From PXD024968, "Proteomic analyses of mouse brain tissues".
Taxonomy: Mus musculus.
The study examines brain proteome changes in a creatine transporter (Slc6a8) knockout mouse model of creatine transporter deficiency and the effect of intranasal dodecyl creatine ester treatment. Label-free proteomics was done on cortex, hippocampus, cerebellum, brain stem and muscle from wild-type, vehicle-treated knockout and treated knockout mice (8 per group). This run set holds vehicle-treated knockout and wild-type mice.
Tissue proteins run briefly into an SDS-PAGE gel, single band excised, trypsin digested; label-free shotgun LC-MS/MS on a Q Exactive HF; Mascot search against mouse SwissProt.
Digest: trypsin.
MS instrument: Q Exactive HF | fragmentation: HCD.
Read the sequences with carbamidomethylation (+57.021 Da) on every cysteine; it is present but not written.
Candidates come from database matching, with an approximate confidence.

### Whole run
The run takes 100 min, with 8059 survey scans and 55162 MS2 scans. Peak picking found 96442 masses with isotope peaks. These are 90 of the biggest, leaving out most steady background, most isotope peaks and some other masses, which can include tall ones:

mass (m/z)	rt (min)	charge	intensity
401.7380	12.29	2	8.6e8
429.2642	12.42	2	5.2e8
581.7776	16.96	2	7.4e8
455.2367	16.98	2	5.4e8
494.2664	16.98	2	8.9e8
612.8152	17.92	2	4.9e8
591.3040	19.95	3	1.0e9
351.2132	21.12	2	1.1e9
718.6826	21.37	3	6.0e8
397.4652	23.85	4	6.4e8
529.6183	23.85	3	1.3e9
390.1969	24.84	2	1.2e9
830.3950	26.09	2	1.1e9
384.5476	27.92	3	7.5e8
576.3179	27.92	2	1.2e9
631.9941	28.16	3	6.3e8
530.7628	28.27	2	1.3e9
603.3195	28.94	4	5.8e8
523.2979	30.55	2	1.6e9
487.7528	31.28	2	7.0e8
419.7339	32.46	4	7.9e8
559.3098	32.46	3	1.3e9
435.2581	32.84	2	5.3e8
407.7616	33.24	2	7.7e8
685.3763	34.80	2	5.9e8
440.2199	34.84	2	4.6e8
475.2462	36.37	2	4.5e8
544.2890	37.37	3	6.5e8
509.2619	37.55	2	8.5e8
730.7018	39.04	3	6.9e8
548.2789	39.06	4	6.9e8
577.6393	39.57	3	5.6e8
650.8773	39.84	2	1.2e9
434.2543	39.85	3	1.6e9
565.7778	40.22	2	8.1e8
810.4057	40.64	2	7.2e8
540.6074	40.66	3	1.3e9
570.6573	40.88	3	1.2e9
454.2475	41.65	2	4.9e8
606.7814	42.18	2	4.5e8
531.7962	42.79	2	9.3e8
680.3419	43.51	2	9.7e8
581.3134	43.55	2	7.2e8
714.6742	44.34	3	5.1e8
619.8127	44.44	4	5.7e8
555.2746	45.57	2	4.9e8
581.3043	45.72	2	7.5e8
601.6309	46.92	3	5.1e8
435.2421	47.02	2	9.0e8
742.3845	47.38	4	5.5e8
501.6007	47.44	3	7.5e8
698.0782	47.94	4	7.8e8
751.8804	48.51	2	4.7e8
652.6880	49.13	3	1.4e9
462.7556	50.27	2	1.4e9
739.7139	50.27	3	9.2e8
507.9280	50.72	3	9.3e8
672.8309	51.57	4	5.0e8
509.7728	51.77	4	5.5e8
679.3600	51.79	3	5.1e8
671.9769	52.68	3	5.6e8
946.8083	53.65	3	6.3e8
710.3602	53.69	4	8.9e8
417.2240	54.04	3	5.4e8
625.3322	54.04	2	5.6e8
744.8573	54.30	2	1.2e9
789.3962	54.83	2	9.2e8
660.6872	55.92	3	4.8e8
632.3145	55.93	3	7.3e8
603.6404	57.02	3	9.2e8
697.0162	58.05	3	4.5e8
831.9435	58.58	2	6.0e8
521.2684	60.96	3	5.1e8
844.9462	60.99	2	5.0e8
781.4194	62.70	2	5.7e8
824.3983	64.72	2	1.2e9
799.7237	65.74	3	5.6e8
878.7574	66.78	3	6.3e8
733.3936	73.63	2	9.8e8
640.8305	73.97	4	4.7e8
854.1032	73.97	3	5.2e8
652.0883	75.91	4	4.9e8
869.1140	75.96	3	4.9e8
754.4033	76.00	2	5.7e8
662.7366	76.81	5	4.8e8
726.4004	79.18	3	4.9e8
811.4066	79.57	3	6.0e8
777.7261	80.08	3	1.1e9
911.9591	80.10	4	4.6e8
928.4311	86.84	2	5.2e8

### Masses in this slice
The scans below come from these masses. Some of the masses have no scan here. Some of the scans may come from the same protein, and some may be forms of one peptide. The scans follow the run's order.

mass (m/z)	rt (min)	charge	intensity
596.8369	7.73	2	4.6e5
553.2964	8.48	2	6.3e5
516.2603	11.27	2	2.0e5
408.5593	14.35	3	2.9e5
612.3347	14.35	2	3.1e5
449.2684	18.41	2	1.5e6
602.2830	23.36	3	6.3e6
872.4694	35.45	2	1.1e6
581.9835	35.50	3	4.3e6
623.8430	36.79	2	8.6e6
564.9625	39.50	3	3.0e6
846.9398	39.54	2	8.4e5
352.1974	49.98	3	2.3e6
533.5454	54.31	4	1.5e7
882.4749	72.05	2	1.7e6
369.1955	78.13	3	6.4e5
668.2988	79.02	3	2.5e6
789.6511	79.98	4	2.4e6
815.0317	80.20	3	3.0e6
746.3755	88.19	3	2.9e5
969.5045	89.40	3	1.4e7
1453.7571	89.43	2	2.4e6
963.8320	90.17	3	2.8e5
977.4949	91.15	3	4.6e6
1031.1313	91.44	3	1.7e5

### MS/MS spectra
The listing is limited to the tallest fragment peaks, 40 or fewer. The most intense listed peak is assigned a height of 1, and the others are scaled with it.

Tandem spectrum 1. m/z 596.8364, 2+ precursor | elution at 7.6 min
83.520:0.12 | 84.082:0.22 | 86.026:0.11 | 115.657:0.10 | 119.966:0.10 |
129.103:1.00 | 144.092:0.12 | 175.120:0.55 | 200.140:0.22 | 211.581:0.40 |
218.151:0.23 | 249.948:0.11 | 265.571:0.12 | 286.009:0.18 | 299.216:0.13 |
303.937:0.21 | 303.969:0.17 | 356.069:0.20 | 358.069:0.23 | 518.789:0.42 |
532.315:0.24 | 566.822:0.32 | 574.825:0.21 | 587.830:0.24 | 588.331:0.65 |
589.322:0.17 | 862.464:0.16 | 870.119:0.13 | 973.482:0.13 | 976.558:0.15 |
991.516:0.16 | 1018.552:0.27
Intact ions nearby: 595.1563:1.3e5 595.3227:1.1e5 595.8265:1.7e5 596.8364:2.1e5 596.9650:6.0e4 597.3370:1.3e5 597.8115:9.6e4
Best candidate: no peptide assigned

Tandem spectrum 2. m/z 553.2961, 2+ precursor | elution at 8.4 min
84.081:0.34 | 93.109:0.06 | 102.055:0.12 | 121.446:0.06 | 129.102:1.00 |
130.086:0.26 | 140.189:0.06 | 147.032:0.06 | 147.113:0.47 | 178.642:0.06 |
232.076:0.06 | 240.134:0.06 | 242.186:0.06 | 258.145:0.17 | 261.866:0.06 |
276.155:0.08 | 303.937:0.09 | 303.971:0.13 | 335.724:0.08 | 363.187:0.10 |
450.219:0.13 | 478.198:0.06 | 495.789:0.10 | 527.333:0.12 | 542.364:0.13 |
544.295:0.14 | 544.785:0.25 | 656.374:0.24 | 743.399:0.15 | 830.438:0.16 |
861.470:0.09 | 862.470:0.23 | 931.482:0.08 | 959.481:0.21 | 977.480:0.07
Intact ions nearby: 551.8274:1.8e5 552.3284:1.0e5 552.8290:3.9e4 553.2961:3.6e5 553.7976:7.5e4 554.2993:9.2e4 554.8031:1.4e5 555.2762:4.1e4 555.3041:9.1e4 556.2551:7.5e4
Best candidate: KIREESN[Deamidated]TK [60%]; alternatively RATVVESSEK [25%]
Identified fragments (best match):
* 84.081 = K-NH3 immonium
* 102.055 = E immonium
* 129.102 = y1-H2O+
* 130.086 = y1-NH3+
* 147.113 = y1+
* 242.186 = b2+
* 363.187 = y3+
* 450.219 = y4+
* 527.333 = b4+
* 544.295 = precursor-H2O++
* 544.785 = precursor-NH3++
* 656.374 = b5+
* 743.399 = b6+
* 931.482 = a8+
* 959.481 = b8+
* 977.480 = y8+

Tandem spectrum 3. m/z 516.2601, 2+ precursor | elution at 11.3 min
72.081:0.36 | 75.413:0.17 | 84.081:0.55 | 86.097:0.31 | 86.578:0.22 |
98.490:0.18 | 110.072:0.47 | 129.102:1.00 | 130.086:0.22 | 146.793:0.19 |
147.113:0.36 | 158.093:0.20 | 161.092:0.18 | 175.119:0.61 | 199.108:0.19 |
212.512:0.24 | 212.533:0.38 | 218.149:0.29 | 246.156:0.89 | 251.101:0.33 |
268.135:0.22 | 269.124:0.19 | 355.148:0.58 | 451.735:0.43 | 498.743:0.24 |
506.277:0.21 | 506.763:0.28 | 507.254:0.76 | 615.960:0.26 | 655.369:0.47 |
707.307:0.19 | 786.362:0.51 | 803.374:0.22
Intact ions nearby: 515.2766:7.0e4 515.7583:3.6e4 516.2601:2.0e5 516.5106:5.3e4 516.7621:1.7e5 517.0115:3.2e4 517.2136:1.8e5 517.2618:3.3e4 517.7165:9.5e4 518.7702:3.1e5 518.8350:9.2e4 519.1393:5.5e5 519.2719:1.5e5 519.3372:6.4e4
Best candidate: not identified

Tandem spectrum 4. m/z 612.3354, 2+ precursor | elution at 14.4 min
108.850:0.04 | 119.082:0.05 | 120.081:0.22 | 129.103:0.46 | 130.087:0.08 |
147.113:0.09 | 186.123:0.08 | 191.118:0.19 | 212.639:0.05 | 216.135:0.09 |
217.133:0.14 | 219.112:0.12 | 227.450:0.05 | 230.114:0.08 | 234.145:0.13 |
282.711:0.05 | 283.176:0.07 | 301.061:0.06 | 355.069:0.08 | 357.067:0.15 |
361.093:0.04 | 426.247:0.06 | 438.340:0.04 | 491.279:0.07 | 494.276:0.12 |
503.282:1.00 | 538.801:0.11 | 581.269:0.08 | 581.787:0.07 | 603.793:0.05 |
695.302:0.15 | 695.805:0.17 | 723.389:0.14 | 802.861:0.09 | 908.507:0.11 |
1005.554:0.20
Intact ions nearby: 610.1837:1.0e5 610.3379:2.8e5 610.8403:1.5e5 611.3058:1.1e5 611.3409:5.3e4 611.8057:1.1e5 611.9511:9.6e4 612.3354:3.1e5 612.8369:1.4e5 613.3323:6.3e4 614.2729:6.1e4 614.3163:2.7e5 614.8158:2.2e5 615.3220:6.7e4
Best candidate: FAPGKSTTTVSK [99%]
Identified fragments:
* 120.081 = F immonium
* 129.103 = y1-H2O+
* 130.087 = y1-NH3+
* 147.113 = y1+
* 186.123 = internal-GK
* 191.118 = a2+
* 216.135 = y2-H2O+
* 219.112 = b2+
* 234.145 = y2+
* 283.176 = internal-PGK
* 426.247 = y8++
* 494.276 = y10-H2O++
* 503.282 = y10++
* 538.801 = y11++
* 723.389 = y7+
* 908.507 = y9+
* 1005.554 = y10+

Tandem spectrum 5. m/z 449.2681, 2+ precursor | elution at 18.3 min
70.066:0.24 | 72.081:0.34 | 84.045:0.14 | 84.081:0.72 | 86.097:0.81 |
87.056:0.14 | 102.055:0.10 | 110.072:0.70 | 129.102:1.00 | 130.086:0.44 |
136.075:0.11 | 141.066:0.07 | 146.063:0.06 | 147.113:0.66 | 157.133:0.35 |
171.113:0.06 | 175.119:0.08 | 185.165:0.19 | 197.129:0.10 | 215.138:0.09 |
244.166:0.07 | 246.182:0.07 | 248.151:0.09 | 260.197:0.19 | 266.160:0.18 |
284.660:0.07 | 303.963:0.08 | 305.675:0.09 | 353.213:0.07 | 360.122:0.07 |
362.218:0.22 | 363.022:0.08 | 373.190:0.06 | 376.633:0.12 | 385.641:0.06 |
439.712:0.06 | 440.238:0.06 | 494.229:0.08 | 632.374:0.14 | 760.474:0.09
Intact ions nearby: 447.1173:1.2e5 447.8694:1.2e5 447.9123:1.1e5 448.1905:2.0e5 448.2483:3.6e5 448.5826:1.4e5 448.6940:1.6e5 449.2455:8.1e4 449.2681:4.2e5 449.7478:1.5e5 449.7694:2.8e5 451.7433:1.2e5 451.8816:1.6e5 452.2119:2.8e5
Best candidate: HKWSVLK [98%]
Identified fragments:
* 72.081 = V immonium
* 84.081 = K-NH3 immonium
* 86.097 = L/I immonium
* 110.072 = H immonium
* 129.102 = y1-H2O+
* 130.086 = y1-NH3+
* 147.113 = y1+
* 215.138 = y4-NH3++
* 248.151 = b2-H2O+
* 260.197 = y2+
* 266.160 = b2+
* 373.190 = internal-WSV
* 632.374 = y5+
* 760.474 = y6+

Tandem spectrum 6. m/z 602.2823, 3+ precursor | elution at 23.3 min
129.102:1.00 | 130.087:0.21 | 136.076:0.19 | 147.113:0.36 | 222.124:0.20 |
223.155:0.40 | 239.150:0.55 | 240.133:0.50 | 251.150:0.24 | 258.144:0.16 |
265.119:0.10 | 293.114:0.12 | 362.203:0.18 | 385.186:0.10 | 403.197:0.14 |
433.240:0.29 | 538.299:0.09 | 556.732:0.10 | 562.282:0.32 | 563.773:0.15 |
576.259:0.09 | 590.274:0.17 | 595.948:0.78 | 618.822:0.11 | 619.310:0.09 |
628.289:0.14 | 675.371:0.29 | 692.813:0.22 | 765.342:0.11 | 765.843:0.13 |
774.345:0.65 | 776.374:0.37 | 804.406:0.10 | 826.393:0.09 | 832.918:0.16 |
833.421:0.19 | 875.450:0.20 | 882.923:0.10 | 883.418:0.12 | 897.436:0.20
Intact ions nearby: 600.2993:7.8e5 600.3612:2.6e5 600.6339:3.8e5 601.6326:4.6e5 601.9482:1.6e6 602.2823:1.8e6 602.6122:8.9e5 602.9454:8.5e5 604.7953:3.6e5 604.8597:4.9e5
Best candidate: not identified

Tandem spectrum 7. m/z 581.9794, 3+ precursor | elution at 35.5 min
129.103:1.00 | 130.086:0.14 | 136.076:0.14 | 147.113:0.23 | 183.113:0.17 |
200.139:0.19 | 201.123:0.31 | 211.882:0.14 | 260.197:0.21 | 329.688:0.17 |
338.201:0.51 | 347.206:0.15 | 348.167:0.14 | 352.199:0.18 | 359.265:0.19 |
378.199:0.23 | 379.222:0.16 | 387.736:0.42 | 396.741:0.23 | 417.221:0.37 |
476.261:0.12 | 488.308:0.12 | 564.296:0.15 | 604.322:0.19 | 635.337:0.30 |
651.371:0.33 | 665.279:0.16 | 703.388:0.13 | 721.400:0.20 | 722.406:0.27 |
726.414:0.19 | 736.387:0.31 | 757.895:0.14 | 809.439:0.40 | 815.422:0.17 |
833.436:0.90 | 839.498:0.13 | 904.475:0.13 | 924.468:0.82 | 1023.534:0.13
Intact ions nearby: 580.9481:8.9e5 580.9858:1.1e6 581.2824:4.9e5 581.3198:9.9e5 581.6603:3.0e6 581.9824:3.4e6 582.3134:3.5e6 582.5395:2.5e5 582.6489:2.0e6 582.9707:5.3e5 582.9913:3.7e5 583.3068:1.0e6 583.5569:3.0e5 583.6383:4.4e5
Best candidate: EVHKQVVDSAYEVIK [99%]
Identified fragments:
* 129.103 = y1-H2O+
* 130.086 = y1-NH3+
* 136.076 = Y immonium
* 147.113 = y1+
* 201.123 = a2+
* 260.197 = y2+
* 348.167 = b3-H2O+
* 352.199 = b6-H2O++
* 359.265 = y3+
* 476.261 = b4-H2O+
* 488.308 = y4+
* 604.322 = b5-H2O+
* 651.371 = y5+
* 703.388 = b6-H2O+
* 721.400 = b6+
* 722.406 = y6+
* 809.439 = y7+
* 924.468 = y8+
* 1023.534 = y9+
Likely interfering peptide: AKIPGTGTLAPTASVSGSK (3+, m/z 581.66): b2+ 200.139, y4+ 378.199, y6+ 564.296, y7+ 635.337, b8+ 726.414, y8+ 736.387, y9+ 833.436, b9+ 839.498, y10+ 904.475

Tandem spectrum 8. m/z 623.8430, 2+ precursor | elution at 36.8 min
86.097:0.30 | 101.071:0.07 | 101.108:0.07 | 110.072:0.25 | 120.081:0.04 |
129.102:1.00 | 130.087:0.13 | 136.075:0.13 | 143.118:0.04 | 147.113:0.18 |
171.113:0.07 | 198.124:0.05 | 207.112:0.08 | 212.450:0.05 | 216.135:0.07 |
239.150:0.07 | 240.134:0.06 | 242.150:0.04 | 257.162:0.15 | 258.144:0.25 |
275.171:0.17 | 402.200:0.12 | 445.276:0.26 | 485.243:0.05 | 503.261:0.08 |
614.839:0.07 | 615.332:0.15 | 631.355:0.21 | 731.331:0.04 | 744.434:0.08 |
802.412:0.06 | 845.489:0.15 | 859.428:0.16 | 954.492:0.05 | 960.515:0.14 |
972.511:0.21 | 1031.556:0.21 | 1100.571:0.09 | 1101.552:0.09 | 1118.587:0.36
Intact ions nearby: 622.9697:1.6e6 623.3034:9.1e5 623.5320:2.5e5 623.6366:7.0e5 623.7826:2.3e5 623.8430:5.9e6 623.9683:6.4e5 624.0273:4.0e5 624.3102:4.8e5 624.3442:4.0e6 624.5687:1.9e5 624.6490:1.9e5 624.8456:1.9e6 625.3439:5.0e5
Best candidate: KSADTLWGIQK [99%]
Identified fragments:
* 86.097 = L/I immonium
* 101.071 = Q immonium
* 101.108 = a1+
* 129.102 = y1-H2O+
* 130.087 = y1-NH3+
* 143.118 = internal-GI-CO
* 147.113 = y1+
* 171.113 = internal-GI
* 198.124 = b2-H2O+
* 216.135 = b2+
* 242.150 = internal-IQ
* 257.162 = y2-H2O+
* 258.144 = y2-NH3+
* 275.171 = y2+
* 402.200 = b4+
* 445.276 = y4+
* 614.839 = precursor-H2O++
* 615.332 = precursor-NH3++
* 631.355 = y5+
* 744.434 = y6+
* 802.412 = b7+
* 845.489 = y7+
* 859.428 = b8+
* 954.492 = b9-H2O+
* 960.515 = y8+
* 972.511 = b9+
* 1031.556 = y9+
* 1100.571 = b10+
* 1101.552 = y10-NH3+
* 1118.587 = y10+

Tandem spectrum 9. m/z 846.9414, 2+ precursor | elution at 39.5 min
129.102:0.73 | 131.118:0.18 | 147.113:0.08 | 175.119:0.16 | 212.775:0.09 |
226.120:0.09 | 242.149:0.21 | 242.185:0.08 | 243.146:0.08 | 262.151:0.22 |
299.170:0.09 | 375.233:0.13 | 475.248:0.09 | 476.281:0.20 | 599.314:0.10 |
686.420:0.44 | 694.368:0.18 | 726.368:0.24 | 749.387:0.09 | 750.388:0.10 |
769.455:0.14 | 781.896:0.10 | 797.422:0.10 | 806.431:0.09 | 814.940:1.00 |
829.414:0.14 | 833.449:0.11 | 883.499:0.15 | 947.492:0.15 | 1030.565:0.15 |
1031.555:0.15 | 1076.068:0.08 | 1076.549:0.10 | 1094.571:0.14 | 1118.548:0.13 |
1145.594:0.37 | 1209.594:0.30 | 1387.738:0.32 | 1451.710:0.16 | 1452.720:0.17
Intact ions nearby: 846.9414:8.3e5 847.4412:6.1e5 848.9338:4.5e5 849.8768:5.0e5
Best candidate: LQGGKDFNM[Oxidation]PLTISR [99%]
Identified fragments:
* 175.119 = y1+
* 242.149 = b2+
* 243.146 = internal-GGK
* 262.151 = y2+
* 299.170 = b3+
* 375.233 = y3+
* 476.281 = y4+
* 599.314 = b6+
* 686.420 = y6+
* 694.368 = y13-CH4SO++
* 726.368 = y13++
* 769.455 = y7-CH4SO+
* 781.896 = y14-NH3++
* 814.940 = precursor-CH4SO++
* 833.449 = y7+
* 883.499 = y8-CH4SO+
* 947.492 = y8+
* 1030.565 = y9-CH4SO+
* 1076.549 = y9-H2O+
* 1094.571 = y9+
* 1145.594 = y10-CH4SO+
* 1209.594 = y10+
* 1387.738 = y13-CH4SO+
* 1451.710 = y13+
* 1452.720 = y13+ iso1

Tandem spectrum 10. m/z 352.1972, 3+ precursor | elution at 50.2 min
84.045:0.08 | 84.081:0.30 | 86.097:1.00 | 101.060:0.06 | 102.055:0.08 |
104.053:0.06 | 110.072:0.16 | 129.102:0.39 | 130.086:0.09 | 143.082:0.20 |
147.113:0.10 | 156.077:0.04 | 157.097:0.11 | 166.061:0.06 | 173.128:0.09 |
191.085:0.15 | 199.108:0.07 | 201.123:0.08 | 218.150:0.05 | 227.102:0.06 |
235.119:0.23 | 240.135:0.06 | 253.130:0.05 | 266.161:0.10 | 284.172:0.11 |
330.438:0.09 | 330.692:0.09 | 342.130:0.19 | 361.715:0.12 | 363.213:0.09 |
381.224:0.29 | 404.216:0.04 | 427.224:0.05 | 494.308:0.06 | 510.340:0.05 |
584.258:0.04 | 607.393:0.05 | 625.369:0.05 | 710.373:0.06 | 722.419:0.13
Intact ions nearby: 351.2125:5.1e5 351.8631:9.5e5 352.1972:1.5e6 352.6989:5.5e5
Best candidate: TVRGM[Oxidation]LPHK [90%]
Identified fragments:
* 84.081 = K-NH3 immonium
* 86.097 = L/I immonium
* 104.053 = M immonium
* 110.072 = H immonium
* 129.102 = y1-H2O+
* 130.086 = y1-NH3+
* 147.113 = y1+
* 173.128 = a2+
* 201.123 = b2+
* 266.161 = y2-H2O+
* 284.172 = y2+
* 363.213 = y3-H2O+
* 381.224 = y3+
* 494.308 = y4+

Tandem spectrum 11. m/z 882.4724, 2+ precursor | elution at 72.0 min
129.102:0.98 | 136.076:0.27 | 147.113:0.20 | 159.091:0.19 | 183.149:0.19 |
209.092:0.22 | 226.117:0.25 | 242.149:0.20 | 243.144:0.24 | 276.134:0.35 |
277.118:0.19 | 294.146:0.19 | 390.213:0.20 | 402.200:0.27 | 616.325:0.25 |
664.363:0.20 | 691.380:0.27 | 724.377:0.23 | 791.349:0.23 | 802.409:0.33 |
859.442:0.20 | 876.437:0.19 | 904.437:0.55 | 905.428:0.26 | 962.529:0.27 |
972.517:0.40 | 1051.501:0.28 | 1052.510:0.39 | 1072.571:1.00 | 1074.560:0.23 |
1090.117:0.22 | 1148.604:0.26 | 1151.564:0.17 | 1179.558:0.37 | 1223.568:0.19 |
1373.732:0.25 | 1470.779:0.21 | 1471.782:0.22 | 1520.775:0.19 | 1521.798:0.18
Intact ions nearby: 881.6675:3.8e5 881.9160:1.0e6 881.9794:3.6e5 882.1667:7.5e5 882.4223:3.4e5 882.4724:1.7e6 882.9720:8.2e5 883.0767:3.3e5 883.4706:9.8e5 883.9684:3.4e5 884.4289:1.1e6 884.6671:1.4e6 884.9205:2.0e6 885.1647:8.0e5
Against scan 8, this peptide measures about 517.26 Da heavier. The peaks in common include that scan's b4+, b7+, b8+ and b9+. Moved by the same mass: that scan's y1+ to 664.363 (y5+ here), y4+ to 962.529 (y8+ here), y5+ to 1148.604 (y9+ here).
Best candidate: KSADTLWGIQKELQF [99%]
Identified fragments:
* 159.091 = W immonium
* 276.134 = y2-H2O+
* 277.118 = y2-NH3+
* 294.146 = y2+
* 402.200 = b4+
* 616.325 = b6+
* 664.363 = y5+
* 802.409 = b7+
* 859.442 = b8+
* 962.529 = y8+
* 972.517 = b9+
* 1148.604 = y9+
* 1470.779 = b13+
* 1471.782 = b13+ iso1

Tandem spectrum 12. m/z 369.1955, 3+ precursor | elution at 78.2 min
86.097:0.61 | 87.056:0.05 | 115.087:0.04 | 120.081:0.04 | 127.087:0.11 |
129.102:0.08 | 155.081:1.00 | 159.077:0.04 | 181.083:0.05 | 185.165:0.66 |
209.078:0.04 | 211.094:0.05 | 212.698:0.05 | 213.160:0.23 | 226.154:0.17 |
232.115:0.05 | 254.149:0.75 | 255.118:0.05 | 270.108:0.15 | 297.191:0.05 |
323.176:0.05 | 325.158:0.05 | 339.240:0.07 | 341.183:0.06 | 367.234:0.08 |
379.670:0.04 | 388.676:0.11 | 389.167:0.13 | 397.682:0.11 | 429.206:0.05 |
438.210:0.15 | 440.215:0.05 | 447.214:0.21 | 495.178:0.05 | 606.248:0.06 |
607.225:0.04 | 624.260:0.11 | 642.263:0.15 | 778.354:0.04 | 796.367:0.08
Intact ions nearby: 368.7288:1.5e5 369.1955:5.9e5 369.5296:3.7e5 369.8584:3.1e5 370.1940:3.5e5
Best candidate: no reliable match

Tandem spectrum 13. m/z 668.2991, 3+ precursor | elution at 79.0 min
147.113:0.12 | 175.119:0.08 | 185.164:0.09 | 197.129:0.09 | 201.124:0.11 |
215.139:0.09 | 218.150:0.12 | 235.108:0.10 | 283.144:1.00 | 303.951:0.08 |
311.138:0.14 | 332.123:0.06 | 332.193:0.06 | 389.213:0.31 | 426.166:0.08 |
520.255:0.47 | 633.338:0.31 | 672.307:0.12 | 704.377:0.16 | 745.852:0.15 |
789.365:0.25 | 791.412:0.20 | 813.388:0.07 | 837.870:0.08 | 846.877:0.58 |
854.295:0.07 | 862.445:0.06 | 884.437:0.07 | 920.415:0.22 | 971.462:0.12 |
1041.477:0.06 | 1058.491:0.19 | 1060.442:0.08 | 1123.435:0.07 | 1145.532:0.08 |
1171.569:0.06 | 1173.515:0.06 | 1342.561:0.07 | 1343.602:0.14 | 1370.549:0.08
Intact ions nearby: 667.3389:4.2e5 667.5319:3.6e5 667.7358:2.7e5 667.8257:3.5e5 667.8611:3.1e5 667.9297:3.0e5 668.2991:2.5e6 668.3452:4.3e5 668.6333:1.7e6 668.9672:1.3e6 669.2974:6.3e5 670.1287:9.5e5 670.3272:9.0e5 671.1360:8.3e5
Best candidate: none found

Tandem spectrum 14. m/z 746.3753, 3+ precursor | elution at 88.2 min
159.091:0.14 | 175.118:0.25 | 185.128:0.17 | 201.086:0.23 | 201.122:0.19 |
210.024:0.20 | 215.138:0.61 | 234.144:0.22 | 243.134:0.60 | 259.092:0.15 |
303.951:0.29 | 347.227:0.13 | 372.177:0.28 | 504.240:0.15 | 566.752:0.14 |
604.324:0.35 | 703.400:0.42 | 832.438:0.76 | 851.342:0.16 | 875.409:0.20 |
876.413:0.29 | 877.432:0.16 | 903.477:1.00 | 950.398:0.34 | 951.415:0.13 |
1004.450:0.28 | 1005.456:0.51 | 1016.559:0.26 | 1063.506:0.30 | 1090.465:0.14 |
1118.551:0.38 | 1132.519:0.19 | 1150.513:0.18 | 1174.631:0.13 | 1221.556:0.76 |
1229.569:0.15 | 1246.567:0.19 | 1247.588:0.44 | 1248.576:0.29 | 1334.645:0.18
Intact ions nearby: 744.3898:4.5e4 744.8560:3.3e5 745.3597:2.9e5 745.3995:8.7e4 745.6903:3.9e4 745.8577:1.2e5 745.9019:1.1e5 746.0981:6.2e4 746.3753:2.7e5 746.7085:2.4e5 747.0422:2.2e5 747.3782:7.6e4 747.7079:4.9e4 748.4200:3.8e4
Best candidate: AMDFDRDVLSALAEVEQLSK [99%]
Identified fragments:
* 185.128 = internal-AL
* 201.086 = internal-AE
* 201.122 = internal-LS
* 234.144 = y2+
* 347.227 = y3+
* 566.752 = b10-H2O++
* 604.324 = y5+
* 703.400 = y6+
* 832.438 = y7+
* 851.342 = b7+
* 903.477 = y8+
* 950.398 = b8+
* 1016.559 = y9+
* 1063.506 = b9+
* 1132.519 = b10-H2O+
* 1150.513 = b10+
* 1174.631 = y11+
* 1221.556 = b11+
* 1334.645 = b12+
Likely interfering peptide: IEELEEEIEAER (2+, m/z 744.86): y1+ 175.118, b2+ 243.134, b3+ 372.177, y4+ 504.240, y7+ 875.409, y8+ 1004.450

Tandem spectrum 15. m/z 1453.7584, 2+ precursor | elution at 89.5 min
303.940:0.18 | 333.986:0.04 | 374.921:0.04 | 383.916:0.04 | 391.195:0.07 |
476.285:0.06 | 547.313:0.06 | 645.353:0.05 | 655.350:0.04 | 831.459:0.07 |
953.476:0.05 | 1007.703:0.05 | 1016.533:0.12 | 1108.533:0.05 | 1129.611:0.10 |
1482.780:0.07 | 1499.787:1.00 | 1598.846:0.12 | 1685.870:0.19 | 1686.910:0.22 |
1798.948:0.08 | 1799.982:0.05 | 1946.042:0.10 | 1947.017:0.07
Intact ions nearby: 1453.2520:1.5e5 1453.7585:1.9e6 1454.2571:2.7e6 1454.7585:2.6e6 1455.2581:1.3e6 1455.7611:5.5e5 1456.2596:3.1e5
Best candidate: GLYGINEDVFLSVPCILGQNGISDVVK [90%]
Identified fragments:
* 391.195 = b4+
* 547.313 = y5+
* 831.459 = y8+
* 1016.533 = y10+
* 1108.533 = b10+
* 1129.611 = y11+
* 1482.780 = y14-NH3+
* 1499.787 = y14+
* 1598.846 = y15+
* 1685.870 = y16+
* 1798.948 = y17+
* 1946.042 = y18+

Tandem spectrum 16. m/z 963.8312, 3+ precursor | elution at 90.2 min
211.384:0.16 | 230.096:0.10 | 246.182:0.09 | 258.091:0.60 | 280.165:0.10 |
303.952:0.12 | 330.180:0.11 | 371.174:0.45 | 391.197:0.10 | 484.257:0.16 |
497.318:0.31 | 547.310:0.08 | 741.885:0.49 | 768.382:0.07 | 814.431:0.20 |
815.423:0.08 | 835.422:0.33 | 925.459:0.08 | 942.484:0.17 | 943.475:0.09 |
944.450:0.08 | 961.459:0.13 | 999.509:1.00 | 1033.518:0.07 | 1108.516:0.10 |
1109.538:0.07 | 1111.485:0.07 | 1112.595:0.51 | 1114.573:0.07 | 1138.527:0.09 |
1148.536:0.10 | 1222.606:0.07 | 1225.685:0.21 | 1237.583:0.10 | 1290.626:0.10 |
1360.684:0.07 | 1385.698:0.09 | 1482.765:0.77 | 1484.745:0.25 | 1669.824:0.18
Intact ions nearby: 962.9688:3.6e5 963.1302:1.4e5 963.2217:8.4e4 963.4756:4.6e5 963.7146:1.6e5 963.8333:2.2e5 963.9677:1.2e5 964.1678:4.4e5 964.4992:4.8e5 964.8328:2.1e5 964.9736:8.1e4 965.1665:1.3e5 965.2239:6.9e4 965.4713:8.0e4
Best candidate: GLYGINEDVFLSVPCILGQN[Ammonia-loss]GISDVVK [35%]
Identified fragments:
* 230.096 = internal-PC-CO
* 246.182 = y2+
* 258.091 = internal-PC
* 371.174 = internal-PCI
* 391.197 = b4+
* 484.257 = internal-PCIL
* 547.310 = y5+
* 741.885 = y14++
* 814.431 = y8+
* 925.459 = y9-NH3+
* 942.484 = y9+
* 961.459 = b9+
* 999.509 = y10+
* 1112.595 = y11+
* 1225.685 = y12+
* 1290.626 = b12-H2O+
* 1385.698 = y13+
* 1482.765 = y14+

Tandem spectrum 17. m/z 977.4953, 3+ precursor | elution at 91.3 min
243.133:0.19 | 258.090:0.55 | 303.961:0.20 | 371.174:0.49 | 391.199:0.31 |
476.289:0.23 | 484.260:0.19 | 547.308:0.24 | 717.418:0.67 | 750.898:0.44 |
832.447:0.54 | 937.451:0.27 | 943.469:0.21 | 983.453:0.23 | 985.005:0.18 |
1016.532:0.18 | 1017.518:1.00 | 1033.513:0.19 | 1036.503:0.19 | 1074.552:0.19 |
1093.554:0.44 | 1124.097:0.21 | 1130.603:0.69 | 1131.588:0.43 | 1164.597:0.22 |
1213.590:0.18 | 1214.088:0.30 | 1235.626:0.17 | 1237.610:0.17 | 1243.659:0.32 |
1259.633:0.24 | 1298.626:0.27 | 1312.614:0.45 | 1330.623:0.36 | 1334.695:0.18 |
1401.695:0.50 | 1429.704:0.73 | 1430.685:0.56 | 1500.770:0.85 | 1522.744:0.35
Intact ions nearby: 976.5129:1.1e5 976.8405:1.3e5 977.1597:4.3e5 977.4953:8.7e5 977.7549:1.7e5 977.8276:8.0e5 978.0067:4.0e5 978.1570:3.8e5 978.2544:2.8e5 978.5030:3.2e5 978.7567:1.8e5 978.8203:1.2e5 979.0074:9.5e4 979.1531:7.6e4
Best candidate: GLYGINEDVFLSVPCILGQNGISDVVK with an aluminium ion in place of three protons (+23.958 Da); the site is not settled [40%]
Identified fragments:
* 391.199 = b4+
* 547.308 = y5+
* 717.418 = y7+
* 1016.532 = y10+
* 1214.088 = y22++

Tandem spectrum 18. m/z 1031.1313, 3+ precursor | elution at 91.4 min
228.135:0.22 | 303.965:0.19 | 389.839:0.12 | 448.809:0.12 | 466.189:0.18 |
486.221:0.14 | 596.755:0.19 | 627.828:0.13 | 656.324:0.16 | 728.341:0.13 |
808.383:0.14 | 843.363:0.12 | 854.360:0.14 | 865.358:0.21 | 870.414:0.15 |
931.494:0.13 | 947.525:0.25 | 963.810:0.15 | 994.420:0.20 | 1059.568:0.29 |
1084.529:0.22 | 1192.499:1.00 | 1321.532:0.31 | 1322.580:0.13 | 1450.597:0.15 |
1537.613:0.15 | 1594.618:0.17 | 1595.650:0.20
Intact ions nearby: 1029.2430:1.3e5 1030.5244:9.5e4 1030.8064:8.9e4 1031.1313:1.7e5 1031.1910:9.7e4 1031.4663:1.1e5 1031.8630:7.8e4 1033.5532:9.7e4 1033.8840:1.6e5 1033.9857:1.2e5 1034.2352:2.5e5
Best candidate: NLEEAVAEDLAEVLGSEEPTEGDVQCMR at M+1 [90%]
Identified fragments:
* 228.135 = b2+
* 466.189 = y3+
* 486.221 = b4+
* 596.755 = y10++
* 656.324 = b6+
* 854.360 = y15++
* 865.358 = y7+
* 994.420 = y8+
* 1084.529 = b10+
* 1192.499 = y10+
* 1321.532 = y11+
* 1450.597 = y12+
* 1537.613 = y13+
* 1594.618 = y14+

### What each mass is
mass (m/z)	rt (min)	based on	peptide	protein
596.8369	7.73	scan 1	unlabelled	-
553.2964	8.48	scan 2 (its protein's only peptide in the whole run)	KIREESN[Deamidated]TK (uncertain)	Hdlbp, if the peptide is right (rests on one peptide)
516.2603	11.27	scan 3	unlabelled	-
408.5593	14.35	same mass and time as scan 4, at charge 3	FAPGKSTTTVSK	Ldb3
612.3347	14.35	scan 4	FAPGKSTTTVSK	Ldb3
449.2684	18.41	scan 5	HKWSVLK	Cyc1
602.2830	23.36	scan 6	unlabelled	-
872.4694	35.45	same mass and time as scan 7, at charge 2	EVHKQVVDSAYEVIK	Ldha
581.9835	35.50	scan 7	EVHKQVVDSAYEVIK	Ldha
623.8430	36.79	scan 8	KSADTLWGIQK	Ldha
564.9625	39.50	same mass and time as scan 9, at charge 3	LQGGKDFNM[Oxidation]PLTISR	Ldb3
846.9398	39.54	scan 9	LQGGKDFNM[Oxidation]PLTISR	Ldb3
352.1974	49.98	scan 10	TVRGM[Oxidation]LPHK	Rpl13a
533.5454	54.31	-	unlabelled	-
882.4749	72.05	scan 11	KSADTLWGIQKELQF	Ldha
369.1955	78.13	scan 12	unlabelled	-
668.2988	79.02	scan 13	unlabelled	-
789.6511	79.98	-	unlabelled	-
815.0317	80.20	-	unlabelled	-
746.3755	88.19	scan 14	AMDFDRDVLSALAEVEQLSK	Lamb1
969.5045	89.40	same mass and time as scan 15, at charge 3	GLYGINEDVFLSVPCILGQNGISDVVK	Ldha
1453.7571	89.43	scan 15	GLYGINEDVFLSVPCILGQNGISDVVK	Ldha
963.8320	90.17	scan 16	GLYGINEDVFLSVPCILGQN[Ammonia-loss]GISDVVK (only a guess)	Ldha, if the peptide is right
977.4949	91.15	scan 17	GLYGINEDVFLSVPCILGQNGISDVVK plus an aluminium ion in place of three protons (+23.958 Da), site not determined (only a guess)	Ldha, if the peptide is right
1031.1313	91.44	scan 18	NLEEAVAEDLAEVLGSEEPTEGDVQCMR at M+1	Xirp1

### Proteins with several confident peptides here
- Scans 4 and 9: 2 peptides of LIM domain-binding protein 3 (Ldb3, Q9JKS4). These scans cover residues 17-31 and 496-507 of its 723 residues.
- Scans 7, 8, 11 and 15: 4 peptides of L-lactate dehydrogenase A chain (Ldha, P06151). These scans cover residues 229-243, 279-305 and 318-332 of its 332 residues. Scans 16 and 17 may belong here too.